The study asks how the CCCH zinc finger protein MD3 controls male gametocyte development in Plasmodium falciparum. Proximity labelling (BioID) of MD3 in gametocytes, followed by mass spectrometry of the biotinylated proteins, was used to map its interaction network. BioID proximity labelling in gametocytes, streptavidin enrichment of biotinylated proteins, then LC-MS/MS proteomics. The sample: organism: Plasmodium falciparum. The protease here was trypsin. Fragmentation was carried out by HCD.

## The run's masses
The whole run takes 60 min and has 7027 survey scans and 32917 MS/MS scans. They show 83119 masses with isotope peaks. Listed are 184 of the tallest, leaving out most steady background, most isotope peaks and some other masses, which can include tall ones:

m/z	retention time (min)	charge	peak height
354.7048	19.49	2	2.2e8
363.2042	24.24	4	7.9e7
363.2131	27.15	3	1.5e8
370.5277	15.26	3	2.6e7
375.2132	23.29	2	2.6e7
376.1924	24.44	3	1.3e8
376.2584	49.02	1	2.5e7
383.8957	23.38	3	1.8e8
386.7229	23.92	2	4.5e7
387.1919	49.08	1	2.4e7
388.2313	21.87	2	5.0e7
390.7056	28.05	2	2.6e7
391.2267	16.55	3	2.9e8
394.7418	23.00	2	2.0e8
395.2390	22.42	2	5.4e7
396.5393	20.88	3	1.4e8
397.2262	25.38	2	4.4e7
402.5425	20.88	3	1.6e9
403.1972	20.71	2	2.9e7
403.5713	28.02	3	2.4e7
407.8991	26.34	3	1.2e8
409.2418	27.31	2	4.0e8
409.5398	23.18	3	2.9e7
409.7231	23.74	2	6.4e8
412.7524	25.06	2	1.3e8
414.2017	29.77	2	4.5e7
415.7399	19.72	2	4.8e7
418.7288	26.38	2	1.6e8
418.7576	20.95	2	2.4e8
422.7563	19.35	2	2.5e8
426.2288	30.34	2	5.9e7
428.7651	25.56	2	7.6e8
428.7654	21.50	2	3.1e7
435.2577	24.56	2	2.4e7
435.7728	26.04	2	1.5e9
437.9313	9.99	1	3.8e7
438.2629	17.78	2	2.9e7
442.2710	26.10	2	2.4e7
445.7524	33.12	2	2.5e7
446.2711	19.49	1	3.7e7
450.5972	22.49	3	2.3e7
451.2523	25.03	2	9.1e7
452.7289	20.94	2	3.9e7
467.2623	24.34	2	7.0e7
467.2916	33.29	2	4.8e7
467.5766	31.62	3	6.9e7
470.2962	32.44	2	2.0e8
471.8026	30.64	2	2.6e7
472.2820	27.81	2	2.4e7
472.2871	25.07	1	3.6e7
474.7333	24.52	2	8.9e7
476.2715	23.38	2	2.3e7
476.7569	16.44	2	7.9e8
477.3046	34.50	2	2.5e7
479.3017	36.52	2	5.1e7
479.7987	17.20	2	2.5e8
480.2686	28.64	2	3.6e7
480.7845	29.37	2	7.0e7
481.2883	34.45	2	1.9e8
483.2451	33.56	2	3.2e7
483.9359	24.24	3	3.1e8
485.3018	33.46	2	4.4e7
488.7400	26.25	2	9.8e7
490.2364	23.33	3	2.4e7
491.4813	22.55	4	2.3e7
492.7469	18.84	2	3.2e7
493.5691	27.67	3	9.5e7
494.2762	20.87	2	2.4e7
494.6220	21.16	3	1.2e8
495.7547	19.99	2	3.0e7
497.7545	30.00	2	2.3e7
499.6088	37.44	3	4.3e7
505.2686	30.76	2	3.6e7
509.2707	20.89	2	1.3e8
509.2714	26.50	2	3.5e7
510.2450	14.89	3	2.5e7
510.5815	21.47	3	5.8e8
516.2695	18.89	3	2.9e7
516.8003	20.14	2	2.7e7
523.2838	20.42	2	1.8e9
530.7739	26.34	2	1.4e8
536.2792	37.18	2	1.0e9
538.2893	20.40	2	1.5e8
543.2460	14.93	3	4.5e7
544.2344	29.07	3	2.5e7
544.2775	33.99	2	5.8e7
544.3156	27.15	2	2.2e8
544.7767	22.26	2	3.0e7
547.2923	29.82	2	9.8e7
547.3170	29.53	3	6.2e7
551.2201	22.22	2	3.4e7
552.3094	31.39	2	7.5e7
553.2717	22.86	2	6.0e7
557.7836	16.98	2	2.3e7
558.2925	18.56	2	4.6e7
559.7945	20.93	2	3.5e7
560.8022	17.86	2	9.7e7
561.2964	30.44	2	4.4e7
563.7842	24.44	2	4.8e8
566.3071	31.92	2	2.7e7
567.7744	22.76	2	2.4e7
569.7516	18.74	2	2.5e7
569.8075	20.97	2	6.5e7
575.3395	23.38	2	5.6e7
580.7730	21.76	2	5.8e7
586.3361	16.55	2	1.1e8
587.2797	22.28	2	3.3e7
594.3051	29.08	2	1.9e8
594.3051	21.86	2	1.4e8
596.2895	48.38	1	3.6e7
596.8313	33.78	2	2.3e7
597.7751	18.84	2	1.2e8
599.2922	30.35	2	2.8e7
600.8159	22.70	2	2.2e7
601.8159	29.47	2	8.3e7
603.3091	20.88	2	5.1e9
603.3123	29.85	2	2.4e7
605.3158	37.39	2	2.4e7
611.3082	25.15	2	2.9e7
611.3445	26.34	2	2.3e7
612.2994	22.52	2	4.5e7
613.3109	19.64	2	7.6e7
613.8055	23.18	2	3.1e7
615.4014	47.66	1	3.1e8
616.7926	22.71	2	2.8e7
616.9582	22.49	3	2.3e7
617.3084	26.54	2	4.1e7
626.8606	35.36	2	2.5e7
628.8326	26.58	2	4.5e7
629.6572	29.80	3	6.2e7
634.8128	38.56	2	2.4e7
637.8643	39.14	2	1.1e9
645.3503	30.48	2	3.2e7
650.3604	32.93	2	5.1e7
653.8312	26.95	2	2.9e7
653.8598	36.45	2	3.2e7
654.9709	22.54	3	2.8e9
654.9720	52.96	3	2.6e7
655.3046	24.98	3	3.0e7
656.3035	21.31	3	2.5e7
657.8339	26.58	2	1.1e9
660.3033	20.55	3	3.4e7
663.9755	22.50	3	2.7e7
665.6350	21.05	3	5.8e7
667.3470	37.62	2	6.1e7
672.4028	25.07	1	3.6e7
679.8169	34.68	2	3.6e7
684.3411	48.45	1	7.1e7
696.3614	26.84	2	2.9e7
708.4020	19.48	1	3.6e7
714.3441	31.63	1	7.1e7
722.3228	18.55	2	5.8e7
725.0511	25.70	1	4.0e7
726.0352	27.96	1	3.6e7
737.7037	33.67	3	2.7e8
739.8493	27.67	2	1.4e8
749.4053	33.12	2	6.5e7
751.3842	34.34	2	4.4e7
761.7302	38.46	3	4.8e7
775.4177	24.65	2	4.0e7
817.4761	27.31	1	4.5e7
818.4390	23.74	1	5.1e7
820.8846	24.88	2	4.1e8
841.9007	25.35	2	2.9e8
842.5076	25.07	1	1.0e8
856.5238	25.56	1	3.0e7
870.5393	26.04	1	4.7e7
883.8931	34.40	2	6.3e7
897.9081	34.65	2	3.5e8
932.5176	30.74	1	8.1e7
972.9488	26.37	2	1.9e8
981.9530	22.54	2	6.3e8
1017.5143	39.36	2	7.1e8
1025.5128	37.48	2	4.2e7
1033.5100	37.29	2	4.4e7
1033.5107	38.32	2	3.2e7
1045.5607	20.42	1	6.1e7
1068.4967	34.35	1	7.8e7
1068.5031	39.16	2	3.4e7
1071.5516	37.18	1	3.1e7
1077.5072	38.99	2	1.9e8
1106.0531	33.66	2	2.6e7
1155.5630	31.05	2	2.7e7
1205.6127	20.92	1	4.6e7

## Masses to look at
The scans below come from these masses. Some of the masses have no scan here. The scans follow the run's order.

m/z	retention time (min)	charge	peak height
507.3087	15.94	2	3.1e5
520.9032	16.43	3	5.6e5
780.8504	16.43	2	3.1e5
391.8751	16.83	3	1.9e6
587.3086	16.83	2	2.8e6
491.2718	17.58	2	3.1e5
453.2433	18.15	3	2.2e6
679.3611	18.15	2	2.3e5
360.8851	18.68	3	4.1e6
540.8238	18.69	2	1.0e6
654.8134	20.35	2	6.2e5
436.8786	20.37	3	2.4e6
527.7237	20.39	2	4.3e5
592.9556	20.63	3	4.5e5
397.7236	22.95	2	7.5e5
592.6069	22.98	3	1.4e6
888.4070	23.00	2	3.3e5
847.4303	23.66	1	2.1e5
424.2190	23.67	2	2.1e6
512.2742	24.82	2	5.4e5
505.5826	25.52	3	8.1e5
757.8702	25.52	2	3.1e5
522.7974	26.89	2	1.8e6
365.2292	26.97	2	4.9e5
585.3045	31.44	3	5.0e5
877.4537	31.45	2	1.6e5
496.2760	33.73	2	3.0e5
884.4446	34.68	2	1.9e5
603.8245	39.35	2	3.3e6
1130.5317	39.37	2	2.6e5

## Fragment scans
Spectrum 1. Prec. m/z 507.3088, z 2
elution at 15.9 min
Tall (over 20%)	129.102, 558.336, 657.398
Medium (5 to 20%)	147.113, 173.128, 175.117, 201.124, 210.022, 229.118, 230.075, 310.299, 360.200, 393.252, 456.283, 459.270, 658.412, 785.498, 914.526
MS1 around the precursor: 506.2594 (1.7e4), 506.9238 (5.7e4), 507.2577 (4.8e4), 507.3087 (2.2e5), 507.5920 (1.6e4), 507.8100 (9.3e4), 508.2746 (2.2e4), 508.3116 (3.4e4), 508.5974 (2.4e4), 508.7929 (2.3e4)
Matched peaks: y1 175.117 | y3 360.200 | y4 459.270 | y5 558.336 | y6 657.398 | y7 785.498 | y7²⁺ 393.252 | y8 914.526 | b2 229.118 | b4 456.283 | a2 201.124
Plausible peptides:
1. VEKVVVGQR (prob. 99%)

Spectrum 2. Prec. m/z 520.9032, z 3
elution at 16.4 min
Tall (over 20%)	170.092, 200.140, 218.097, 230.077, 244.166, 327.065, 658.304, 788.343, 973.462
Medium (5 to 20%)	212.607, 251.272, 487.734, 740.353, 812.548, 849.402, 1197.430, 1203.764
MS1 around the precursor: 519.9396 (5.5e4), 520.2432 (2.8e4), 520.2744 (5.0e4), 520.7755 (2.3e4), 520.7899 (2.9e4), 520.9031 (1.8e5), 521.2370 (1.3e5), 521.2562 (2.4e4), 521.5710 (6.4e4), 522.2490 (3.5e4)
Matched peaks: y2 244.166 | y7 788.343 | y9 973.462 | y12²⁺ 658.304 | a2 218.097 | int(DN) 230.077
Plausible peptides:
1. NMDNIGKGDNEEPK (prob. 90%)

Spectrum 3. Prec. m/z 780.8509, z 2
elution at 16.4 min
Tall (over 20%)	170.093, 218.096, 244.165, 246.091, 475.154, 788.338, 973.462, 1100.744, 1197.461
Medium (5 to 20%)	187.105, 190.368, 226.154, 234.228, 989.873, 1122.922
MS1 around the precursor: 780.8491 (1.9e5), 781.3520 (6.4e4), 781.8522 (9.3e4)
Same neutral mass as scan 2, in a different charge state and at about the same time. The peaks in common include that scan's y2, y7 and y9.
Matched peaks: y2 244.165 | y7 788.338 | y9 973.462 | b2 246.091 | b4 475.154 | y2-H2O 226.154 | a2 218.096
Plausible peptides:
1. NMDNIGKGDNEEPK (prob. 90%)

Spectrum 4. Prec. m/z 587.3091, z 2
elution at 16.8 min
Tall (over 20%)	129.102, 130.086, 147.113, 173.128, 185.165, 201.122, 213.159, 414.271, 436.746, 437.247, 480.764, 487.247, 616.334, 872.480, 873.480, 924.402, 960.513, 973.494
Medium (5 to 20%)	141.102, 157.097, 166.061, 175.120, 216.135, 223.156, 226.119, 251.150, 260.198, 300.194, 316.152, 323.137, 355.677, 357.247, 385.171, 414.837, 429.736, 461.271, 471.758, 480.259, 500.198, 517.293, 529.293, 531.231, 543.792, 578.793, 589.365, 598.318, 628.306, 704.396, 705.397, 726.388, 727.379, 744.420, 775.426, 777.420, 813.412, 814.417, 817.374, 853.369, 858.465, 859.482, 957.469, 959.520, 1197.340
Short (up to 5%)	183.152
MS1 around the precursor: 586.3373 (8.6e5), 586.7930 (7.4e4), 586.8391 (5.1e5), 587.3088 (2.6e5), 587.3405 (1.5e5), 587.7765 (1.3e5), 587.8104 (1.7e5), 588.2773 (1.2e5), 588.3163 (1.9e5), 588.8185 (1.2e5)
Matched peaks: y1 147.113 | y2 260.198 | y3 357.247 | y4 414.271 | y5 529.293 | y6 616.334 | y7 744.420 | y8 858.465 | y8²⁺ 429.736 | y9 973.494 | y9²⁺ 487.247 | y10²⁺ 543.792 | b2 201.122 | b3 316.152 | b8 817.374 | y1-H2O 129.102 | y1-NH3 130.086 | y6-H2O 598.318 | b6-NH3 628.306 | a2 173.128 | parent-NH3²⁺ 578.793
Plausible peptides:
1. SLDNKSDGPLK (prob. 99%)

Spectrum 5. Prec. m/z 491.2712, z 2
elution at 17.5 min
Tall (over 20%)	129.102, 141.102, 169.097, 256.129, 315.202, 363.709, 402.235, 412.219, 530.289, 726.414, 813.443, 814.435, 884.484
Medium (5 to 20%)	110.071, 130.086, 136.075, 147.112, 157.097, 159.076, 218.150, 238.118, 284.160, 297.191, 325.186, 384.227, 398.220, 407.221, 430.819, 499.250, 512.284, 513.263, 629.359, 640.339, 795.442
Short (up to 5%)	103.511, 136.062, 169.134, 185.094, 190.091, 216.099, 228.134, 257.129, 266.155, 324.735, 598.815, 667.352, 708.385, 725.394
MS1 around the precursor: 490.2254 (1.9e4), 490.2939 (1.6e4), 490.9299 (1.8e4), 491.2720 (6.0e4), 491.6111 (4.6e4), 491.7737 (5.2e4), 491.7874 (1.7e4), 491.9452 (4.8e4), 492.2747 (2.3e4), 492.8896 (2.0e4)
Matched peaks: y1 147.112 | y2 218.150 | y3 315.202 | y4 402.235 | y5 530.289 | y6 629.359 | y7 726.414 | y7²⁺ 363.709 | y8 813.443 | y8²⁺ 407.221 | y9 884.484 | b2 169.097 | b3 256.129 | y1-H2O 129.102 | y1-NH3 130.086 | y3-H2O 297.191 | y4-H2O 384.227 | y5-H2O 512.284 | y5-NH3 513.263 | y8-H2O 795.442 | y8-H2O²⁺ 398.220 | b3-H2O 238.118 | a2 141.102 | a3 228.134 | int(SP-CO) 157.097 | int(AS) 159.076 | int(SP) 185.094 | int(QS) 216.099 | int(SPV) 284.160 | int(PVQ) 325.186 | int(SPVQ) 412.219
Plausible peptides:
1. PASPVQSPAK (prob. 99%)

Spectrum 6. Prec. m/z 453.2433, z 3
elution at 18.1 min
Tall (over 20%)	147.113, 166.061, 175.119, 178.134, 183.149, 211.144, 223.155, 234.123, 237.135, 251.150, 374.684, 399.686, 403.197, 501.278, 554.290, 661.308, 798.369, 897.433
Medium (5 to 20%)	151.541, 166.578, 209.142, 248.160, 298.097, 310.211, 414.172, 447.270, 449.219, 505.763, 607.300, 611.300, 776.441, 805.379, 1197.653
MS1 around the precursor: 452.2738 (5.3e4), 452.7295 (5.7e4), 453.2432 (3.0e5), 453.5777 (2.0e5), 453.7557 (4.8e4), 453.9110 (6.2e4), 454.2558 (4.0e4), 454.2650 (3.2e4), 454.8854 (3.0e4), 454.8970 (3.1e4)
Matched peaks: y1 175.119 | y4 501.278 | y5 661.308 | y6 798.369 | y6²⁺ 399.686 | y7 897.433 | y7²⁺ 449.219 | y8²⁺ 505.763 | y9²⁺ 554.290 | b2 251.150 | a2 223.155 | int(PI-CO) 183.149 | int(VH-CO) 209.142 | int(PI) 211.144 | int(VH) 237.135 | int(HC[Carbamidomethyl]) 298.097 | int(PIV) 310.211 | int(HPIV) 447.270 | int(PIVHC[Carbamidomethyl]) 607.300
Plausible peptides:
1. LHPIVHC[Carbamidomethyl]PTQR (prob. 99%)

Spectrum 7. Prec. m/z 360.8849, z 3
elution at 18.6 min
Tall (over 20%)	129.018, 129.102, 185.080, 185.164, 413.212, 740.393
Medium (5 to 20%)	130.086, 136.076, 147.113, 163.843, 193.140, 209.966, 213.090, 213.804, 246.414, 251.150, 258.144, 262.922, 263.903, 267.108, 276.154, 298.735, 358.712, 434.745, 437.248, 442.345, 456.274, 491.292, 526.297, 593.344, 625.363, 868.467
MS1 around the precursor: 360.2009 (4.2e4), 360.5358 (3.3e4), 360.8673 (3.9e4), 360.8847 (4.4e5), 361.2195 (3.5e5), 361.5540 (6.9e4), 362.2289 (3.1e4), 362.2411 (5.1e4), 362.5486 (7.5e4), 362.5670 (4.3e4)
Matched peaks: y1 147.113 | y2 276.154 | y3 413.212 | y4 526.297 | y5 625.363 | y6 740.393 | y7 868.467 | y7²⁺ 434.745 | y8²⁺ 491.292 | b4 456.274 | y1-H2O 129.102 | y1-NH3 130.086 | y2-H2O 258.144 | a2 185.164
Plausible peptides:
1. VIKDVLHEK (prob. 99%)

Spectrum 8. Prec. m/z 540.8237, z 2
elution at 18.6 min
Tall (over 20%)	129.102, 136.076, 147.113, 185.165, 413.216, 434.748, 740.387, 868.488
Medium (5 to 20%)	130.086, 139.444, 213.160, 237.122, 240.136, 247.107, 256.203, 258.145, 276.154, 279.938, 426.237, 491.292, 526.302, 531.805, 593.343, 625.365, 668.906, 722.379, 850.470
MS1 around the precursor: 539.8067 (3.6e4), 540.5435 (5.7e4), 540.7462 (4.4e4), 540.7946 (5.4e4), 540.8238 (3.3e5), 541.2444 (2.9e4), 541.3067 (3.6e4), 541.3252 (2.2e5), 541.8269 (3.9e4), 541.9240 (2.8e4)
The same neutral mass as scan 7, in a different charge state and at about the same time. The peaks in common include scan 7's y1, y2, y3, y4, y5, y6, y7²⁺ and y8²⁺.
Matched peaks: y1 147.113 | y2 276.154 | y3 413.216 | y4 526.302 | y5 625.365 | y6 740.387 | y7 868.488 | y7²⁺ 434.748 | y8²⁺ 491.292 | b2 213.160 | y1-H2O 129.102 | y1-NH3 130.086 | y2-H2O 258.145 | y6-H2O 722.379 | y7-H2O 850.470 | y7-NH3²⁺ 426.237 | a2 185.165
Plausible peptides:
1. VIKDVLHEK (prob. 99%)

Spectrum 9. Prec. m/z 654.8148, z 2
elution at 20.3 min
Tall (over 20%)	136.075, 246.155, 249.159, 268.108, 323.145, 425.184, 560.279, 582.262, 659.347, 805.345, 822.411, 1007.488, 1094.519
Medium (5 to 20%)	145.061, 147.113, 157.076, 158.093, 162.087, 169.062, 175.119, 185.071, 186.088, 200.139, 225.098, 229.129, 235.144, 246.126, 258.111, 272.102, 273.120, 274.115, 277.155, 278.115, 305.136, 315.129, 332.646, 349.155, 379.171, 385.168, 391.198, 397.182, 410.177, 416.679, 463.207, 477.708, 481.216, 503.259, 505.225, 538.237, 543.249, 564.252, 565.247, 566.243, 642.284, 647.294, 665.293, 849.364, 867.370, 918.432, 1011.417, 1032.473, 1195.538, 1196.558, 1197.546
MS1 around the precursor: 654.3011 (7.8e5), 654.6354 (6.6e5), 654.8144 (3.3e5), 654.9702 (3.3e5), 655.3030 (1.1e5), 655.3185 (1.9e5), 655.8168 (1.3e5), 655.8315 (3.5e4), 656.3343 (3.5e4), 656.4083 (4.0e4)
Matched peaks: y1 147.113 | y4 505.225 | y5 642.284 | y6 805.345 | y7 918.432 | y8 1032.473 | y9 1195.538 | b2 277.155 | b3 391.198 | a2 249.159 | Y immonium 136.075
Plausible peptides:
1. IYNIYHDNEK (prob. 99%)

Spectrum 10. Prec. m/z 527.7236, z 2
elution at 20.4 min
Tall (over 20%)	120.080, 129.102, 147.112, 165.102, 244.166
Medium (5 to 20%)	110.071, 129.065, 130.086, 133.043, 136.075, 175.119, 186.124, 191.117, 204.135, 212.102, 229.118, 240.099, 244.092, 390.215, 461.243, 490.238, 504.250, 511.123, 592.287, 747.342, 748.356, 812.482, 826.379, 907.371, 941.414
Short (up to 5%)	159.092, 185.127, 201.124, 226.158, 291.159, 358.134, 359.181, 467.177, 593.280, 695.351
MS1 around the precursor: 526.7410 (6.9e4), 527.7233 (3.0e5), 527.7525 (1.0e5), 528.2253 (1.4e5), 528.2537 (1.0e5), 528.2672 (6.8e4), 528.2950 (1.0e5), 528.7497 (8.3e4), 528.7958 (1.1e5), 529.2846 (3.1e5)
Matched peaks: y1 147.112 | y2 204.135 | y3 390.215 | y4 504.250 | y6 747.342 | y7 907.371 | y1-H2O 129.102 | y1-NH3 130.086 | y2-H2O 186.124 | int(NE) 244.092 | int(NEN) 358.134 | F immonium 120.080 | C(cam) immonium 133.043 | W immonium 159.092
Plausible peptides:
1. FC[Carbamidomethyl]NENWGK (prob. 99%)

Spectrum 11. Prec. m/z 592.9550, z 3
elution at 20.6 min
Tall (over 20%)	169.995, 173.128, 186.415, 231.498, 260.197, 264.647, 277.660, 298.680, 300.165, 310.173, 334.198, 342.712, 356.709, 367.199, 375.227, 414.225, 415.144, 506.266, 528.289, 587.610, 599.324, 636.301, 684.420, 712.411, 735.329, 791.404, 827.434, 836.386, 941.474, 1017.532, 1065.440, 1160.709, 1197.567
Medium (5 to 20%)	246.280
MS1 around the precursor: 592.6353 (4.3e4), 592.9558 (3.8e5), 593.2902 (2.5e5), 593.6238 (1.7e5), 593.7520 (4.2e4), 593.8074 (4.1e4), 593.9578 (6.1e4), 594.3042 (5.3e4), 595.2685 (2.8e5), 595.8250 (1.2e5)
Matched peaks: y2 260.197 | y3 375.227 | y4 506.266 | y6 735.329 | y7 836.386 | y9 1065.440 | b4 528.289 | b4²⁺ 264.647 | b5 599.324 | b5²⁺ 300.165 | b6 712.411 | b6²⁺ 356.709 | b7 827.434 | b7²⁺ 414.225 | b8 941.474 | b11²⁺ 636.301
Plausible peptides:
1. RKQDALDNTNDMDLK (prob. 99%)

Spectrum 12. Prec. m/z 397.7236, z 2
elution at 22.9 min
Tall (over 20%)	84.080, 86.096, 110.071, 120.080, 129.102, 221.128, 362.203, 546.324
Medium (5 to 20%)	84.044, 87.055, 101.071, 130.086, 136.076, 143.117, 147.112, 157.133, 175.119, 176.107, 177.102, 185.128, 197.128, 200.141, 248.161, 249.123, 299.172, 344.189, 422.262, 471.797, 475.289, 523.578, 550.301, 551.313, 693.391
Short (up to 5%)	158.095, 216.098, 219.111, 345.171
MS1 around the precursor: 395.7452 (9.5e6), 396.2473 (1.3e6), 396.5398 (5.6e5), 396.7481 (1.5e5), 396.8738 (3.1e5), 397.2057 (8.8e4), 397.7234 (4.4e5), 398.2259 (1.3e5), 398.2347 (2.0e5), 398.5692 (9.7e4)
Matched peaks: y1 147.112 | y2 248.161 | y3 362.203 | y4 475.289 | y5 546.324 | y6 693.391 | b2 249.123 | y1-H2O 129.102 | y1-NH3 130.086 | y3-H2O 344.189 | y3-NH3 345.171 | a2 221.128 | int(AL-CO) 157.133 | int(AL) 185.128 | int(NT) 216.098 | int(FA) 219.111 | int(ALN) 299.172 | K-NH3 immonium 84.080 | L/I immonium 86.096 | N immonium 87.055 | F immonium 120.080
Plausible peptides:
1. TFALNTK (prob. 99%)

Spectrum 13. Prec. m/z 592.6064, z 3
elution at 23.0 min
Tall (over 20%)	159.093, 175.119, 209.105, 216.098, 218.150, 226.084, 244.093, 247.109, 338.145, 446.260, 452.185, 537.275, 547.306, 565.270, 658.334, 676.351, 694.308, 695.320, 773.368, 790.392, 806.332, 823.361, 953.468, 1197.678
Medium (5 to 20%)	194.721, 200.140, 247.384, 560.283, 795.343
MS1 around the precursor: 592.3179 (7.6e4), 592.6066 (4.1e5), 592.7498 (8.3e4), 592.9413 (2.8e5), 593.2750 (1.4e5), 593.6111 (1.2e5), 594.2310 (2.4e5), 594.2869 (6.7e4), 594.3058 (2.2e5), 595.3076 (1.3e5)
Matched peaks: y2 218.150 | y4 446.260 | y5 547.306 | y6 676.351 | y7 790.392 | y8 953.468 | b2 209.105 | b3 338.145 | b4 452.185 | b5 565.270 | b6 694.308 | b7 823.361 | y2-H2O 200.140 | y6-H2O 658.334 | y7-NH3 773.368 | b7-NH3 806.332 | a5 537.275 | int(EN-CO) 216.098 | int(EN-H2O) 226.084 | int(EN) 244.093
Plausible peptides:
1. AHENLEEYNETDLAK (prob. 99%)

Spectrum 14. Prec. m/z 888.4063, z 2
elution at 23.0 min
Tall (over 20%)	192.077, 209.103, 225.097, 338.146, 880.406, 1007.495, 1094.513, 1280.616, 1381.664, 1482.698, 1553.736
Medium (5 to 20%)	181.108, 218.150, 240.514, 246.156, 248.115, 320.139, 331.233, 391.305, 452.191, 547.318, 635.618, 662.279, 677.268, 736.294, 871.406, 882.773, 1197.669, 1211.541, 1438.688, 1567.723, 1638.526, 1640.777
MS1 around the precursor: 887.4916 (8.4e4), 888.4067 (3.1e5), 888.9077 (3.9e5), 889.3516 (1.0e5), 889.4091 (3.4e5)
Same neutral mass as scan 13, at another charge and at about the same time. Recurring here: scan 13's b2, b3, b4, y2 and y5.
Matched peaks: y2 218.150 | y3 331.233 | y5 547.318 | y10 1211.541 | y12 1438.688 | y13 1567.723 | b2 209.103 | b3 338.146 | b4 452.191 | b3-H2O 320.139 | a2 181.108
Plausible peptides:
1. AHENLEEYNETDLAK (prob. 99%)

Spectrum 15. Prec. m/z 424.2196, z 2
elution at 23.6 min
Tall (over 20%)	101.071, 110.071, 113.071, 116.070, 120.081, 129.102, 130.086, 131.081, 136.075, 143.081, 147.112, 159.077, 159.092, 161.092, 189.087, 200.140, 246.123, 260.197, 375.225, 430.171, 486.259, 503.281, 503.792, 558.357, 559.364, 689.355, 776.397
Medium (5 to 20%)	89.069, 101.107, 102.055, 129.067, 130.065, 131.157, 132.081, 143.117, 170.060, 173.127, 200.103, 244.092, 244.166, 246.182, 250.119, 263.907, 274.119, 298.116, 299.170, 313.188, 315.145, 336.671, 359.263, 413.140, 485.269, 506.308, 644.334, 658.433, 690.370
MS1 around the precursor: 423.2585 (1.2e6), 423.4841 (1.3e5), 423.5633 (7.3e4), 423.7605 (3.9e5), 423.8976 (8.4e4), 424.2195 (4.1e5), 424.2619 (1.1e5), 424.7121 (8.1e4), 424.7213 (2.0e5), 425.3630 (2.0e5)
Matched peaks: y1 147.112 | y2 260.197 | y3 375.225 | y4 503.281 | y5 689.355 | y6 776.397 | b2 159.077 | y1-H2O 129.102 | y1-NH3 130.086 | y4-H2O 485.269 | y4-NH3 486.259 | y5-NH3²⁺ 336.671 | a2 131.081 | int(WQD) 430.171 | Q immonium 101.071 | K immonium 101.107 | W immonium 159.092
Plausible peptides:
1. ASWQDLK (prob. 99%)

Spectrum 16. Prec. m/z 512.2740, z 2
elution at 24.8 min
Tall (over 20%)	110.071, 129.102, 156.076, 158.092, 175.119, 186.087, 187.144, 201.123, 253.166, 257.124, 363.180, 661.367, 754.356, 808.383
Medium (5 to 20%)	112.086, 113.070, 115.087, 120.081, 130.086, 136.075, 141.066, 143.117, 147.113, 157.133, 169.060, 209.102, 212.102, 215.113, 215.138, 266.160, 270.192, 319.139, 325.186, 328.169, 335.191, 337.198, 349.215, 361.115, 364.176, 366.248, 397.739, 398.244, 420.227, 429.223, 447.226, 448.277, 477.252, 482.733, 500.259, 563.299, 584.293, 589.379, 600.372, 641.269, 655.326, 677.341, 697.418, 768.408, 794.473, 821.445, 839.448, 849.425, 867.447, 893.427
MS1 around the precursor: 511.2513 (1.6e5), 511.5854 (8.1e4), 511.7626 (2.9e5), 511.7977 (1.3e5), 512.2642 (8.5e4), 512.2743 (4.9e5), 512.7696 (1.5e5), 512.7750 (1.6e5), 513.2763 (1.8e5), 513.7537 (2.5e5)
Matched peaks: y1 175.119 | y3 363.180 | y5 641.269 | y6 754.356 | b2 270.192 | b5 661.367 | b7 849.425 | y1-NH3 158.092 | y2-NH3 215.113 | y7-NH3 893.427 | b2-NH3 253.166 | b3-NH3 366.248 | R-NH3 immonium 112.086 | Y immonium 136.075
Plausible peptides:
1. IRIYDMGR (prob. 95%)

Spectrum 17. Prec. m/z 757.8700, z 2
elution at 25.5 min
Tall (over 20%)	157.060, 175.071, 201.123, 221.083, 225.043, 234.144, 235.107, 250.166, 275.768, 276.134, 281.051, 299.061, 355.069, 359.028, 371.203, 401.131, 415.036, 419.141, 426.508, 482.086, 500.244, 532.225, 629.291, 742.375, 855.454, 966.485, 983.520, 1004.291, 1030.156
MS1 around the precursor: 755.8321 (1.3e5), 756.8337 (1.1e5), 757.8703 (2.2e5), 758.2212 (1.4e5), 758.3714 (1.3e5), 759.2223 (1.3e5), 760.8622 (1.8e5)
Matched peaks: y2 234.144 | y3 371.203 | y4 500.244 | y5 629.291 | y6 742.375 | y7 855.454 | y8 983.520 | b2 175.071 | b4 419.141 | b5 532.225 | y8-NH3 966.485 | b2-H2O 157.060 | b4-H2O 401.131
Plausible peptides:
1. SSEDIQILEEHSK (prob. 99%)

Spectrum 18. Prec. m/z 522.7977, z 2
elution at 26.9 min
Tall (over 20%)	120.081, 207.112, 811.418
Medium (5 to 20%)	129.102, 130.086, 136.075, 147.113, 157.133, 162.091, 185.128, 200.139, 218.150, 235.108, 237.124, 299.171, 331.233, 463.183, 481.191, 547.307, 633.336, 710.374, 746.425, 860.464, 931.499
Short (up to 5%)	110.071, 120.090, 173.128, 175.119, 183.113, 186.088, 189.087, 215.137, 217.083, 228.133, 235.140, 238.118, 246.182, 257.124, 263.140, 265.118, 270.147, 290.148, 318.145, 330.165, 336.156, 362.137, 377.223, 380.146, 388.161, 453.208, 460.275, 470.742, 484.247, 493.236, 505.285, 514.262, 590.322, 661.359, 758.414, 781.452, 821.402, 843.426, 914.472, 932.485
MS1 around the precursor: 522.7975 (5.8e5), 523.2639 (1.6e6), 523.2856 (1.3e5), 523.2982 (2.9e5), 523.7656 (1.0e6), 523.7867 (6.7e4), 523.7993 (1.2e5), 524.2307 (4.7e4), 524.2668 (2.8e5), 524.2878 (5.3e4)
Matched peaks: y1 147.113 | y2 246.182 | y3 377.223 | y4 505.285 | y6 633.336 | y7 746.425 | y8 860.464 | y9 931.499 | b2 185.128 | b3 299.171 | y1-H2O 129.102 | y1-NH3 130.086 | y8-NH3 843.426 | y9-NH3 914.472 | a2 157.133 | int(GAQ) 257.124
Plausible peptides:
1. LANLGAQMVK (prob. 99%)
Probably co-isolated: SFTYSELAK (2+, m/z 523.26): y2 218.150 | b2 235.108 | y3 331.233 | b3 336.156 | y4 460.275 | y5 547.307 | y6 710.374 | y7 811.418

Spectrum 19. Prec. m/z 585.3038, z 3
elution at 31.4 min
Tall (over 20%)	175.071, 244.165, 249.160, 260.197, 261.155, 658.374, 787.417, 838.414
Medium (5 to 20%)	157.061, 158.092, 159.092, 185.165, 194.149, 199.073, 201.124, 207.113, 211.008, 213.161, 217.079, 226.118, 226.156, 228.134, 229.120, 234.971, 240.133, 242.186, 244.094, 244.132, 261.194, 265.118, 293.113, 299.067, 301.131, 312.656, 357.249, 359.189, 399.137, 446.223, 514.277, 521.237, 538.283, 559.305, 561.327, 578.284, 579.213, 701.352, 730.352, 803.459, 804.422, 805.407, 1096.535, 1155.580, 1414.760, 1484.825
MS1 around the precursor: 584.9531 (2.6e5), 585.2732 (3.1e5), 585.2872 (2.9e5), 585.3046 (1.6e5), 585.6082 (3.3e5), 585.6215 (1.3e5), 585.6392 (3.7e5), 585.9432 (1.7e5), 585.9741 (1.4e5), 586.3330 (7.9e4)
Matched peaks: y2 244.165 | y3 359.189 | y4 446.223 | y5 559.305 | y6 658.374 | y7 787.417 | b7 804.422 | b9 1096.535 | y2-H2O 226.156
Plausible peptides:
1. FKQISEAYEVLSDPK (prob. 99%)

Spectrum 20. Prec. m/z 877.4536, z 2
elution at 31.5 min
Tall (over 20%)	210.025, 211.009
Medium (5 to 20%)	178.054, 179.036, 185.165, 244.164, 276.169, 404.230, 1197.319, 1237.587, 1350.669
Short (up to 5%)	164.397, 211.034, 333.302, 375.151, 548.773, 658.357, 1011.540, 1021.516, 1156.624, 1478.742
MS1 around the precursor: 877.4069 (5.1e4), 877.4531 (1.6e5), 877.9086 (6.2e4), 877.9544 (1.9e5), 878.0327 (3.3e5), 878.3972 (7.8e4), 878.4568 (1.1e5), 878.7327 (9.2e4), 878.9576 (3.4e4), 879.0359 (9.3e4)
Matched peaks: y2 244.164 | y9 1021.516 | y11 1237.587 | y12 1350.669 | y13 1478.742 | b2 276.169 | b3 404.230 | b9²⁺ 548.773
Plausible peptides:
1. FKQISEAYEVLSDPK (prob. 90%)

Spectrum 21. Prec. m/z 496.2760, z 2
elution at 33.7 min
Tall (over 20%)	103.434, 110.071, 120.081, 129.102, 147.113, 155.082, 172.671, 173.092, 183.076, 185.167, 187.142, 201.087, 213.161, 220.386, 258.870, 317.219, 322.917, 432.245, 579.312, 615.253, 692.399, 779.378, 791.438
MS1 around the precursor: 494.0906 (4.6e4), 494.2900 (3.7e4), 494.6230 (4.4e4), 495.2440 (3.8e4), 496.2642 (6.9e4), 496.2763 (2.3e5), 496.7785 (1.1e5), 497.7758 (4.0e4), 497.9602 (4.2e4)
Matched peaks: y1 147.113 | y3 317.219 | y4 432.245 | y5 579.312 | y6 692.399 | b2 201.087 | y1-H2O 129.102 | b2-H2O 183.076 | a2 173.092 | int(VI-CO) 185.167 | int(VI) 213.161 | F immonium 120.081
Plausible peptides:
1. EAVIFDGLK (prob. 99%)

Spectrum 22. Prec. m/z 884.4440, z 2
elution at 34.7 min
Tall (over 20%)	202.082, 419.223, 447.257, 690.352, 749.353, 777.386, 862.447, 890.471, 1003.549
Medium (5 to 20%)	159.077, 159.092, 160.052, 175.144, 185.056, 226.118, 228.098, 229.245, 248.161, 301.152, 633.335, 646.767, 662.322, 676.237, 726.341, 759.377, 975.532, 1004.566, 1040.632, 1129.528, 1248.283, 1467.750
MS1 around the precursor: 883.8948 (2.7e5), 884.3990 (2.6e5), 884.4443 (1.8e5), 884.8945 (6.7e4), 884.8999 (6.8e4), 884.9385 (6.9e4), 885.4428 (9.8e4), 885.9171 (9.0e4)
Matched peaks: none
Plausible peptides: not identified

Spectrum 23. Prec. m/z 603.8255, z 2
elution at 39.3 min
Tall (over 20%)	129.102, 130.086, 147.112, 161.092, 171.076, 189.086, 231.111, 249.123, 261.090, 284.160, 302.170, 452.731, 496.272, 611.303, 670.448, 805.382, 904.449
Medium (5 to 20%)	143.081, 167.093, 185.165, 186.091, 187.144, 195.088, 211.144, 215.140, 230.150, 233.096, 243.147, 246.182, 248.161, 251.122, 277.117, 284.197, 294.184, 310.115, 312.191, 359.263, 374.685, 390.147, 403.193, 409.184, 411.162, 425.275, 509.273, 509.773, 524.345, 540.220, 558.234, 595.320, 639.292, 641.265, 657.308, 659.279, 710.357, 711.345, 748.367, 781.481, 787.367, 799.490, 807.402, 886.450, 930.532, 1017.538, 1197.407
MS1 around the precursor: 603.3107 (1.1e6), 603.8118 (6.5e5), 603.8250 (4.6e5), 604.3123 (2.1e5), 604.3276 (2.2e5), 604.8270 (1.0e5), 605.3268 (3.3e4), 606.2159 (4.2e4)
Matched peaks: y1 147.112 | y2 246.182 | y3 359.263 | y6 670.448 | y7 799.490 | y8 930.532 | b2 277.117 | y1-H2O 129.102 | y1-NH3 130.086 | y7-H2O 781.481 | b3-H2O 390.147 | a2 249.123 | int(PLT) 312.191 | int(PLTL) 425.275 | int(PLTLV) 524.345
Plausible peptides:
1. EFMEPLTLVK (prob. 99%)
Probably co-isolated: STLVGHDTFTK (2+, m/z 603.31): b2 189.086 | y2 248.161 | b3 302.170 | y4 496.272 | b6 595.320 | y5 611.303 | y7 805.382 | y8 904.449 | y9 1017.538

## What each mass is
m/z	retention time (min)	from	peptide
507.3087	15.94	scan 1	VEKVVVGQR
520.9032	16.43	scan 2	NMDNIGKGDNEEPK
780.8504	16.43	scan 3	NMDNIGKGDNEEPK
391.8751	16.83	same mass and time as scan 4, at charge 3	SLDNKSDGPLK
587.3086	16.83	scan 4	SLDNKSDGPLK
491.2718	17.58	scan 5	PASPVQSPAK
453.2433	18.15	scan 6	LHPIVHC[Carbamidomethyl]PTQR
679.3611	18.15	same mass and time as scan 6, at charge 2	LHPIVHC[Carbamidomethyl]PTQR
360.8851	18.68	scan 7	VIKDVLHEK
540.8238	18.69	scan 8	VIKDVLHEK
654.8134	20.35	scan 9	IYNIYHDNEK
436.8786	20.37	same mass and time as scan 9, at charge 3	IYNIYHDNEK
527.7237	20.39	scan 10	FC[Carbamidomethyl]NENWGK
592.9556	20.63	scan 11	RKQDALDNTNDMDLK
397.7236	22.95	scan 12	TFALNTK
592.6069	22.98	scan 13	AHENLEEYNETDLAK
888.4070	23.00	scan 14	AHENLEEYNETDLAK
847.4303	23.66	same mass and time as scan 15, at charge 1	ASWQDLK
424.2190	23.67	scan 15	ASWQDLK
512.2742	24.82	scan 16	IRIYDMGR
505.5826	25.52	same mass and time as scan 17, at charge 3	SSEDIQILEEHSK
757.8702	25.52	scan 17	SSEDIQILEEHSK
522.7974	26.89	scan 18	LANLGAQMVK
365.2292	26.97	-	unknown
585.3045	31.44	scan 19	FKQISEAYEVLSDPK
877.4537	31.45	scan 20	FKQISEAYEVLSDPK
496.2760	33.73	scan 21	EAVIFDGLK
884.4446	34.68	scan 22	unknown
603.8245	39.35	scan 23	EFMEPLTLVK
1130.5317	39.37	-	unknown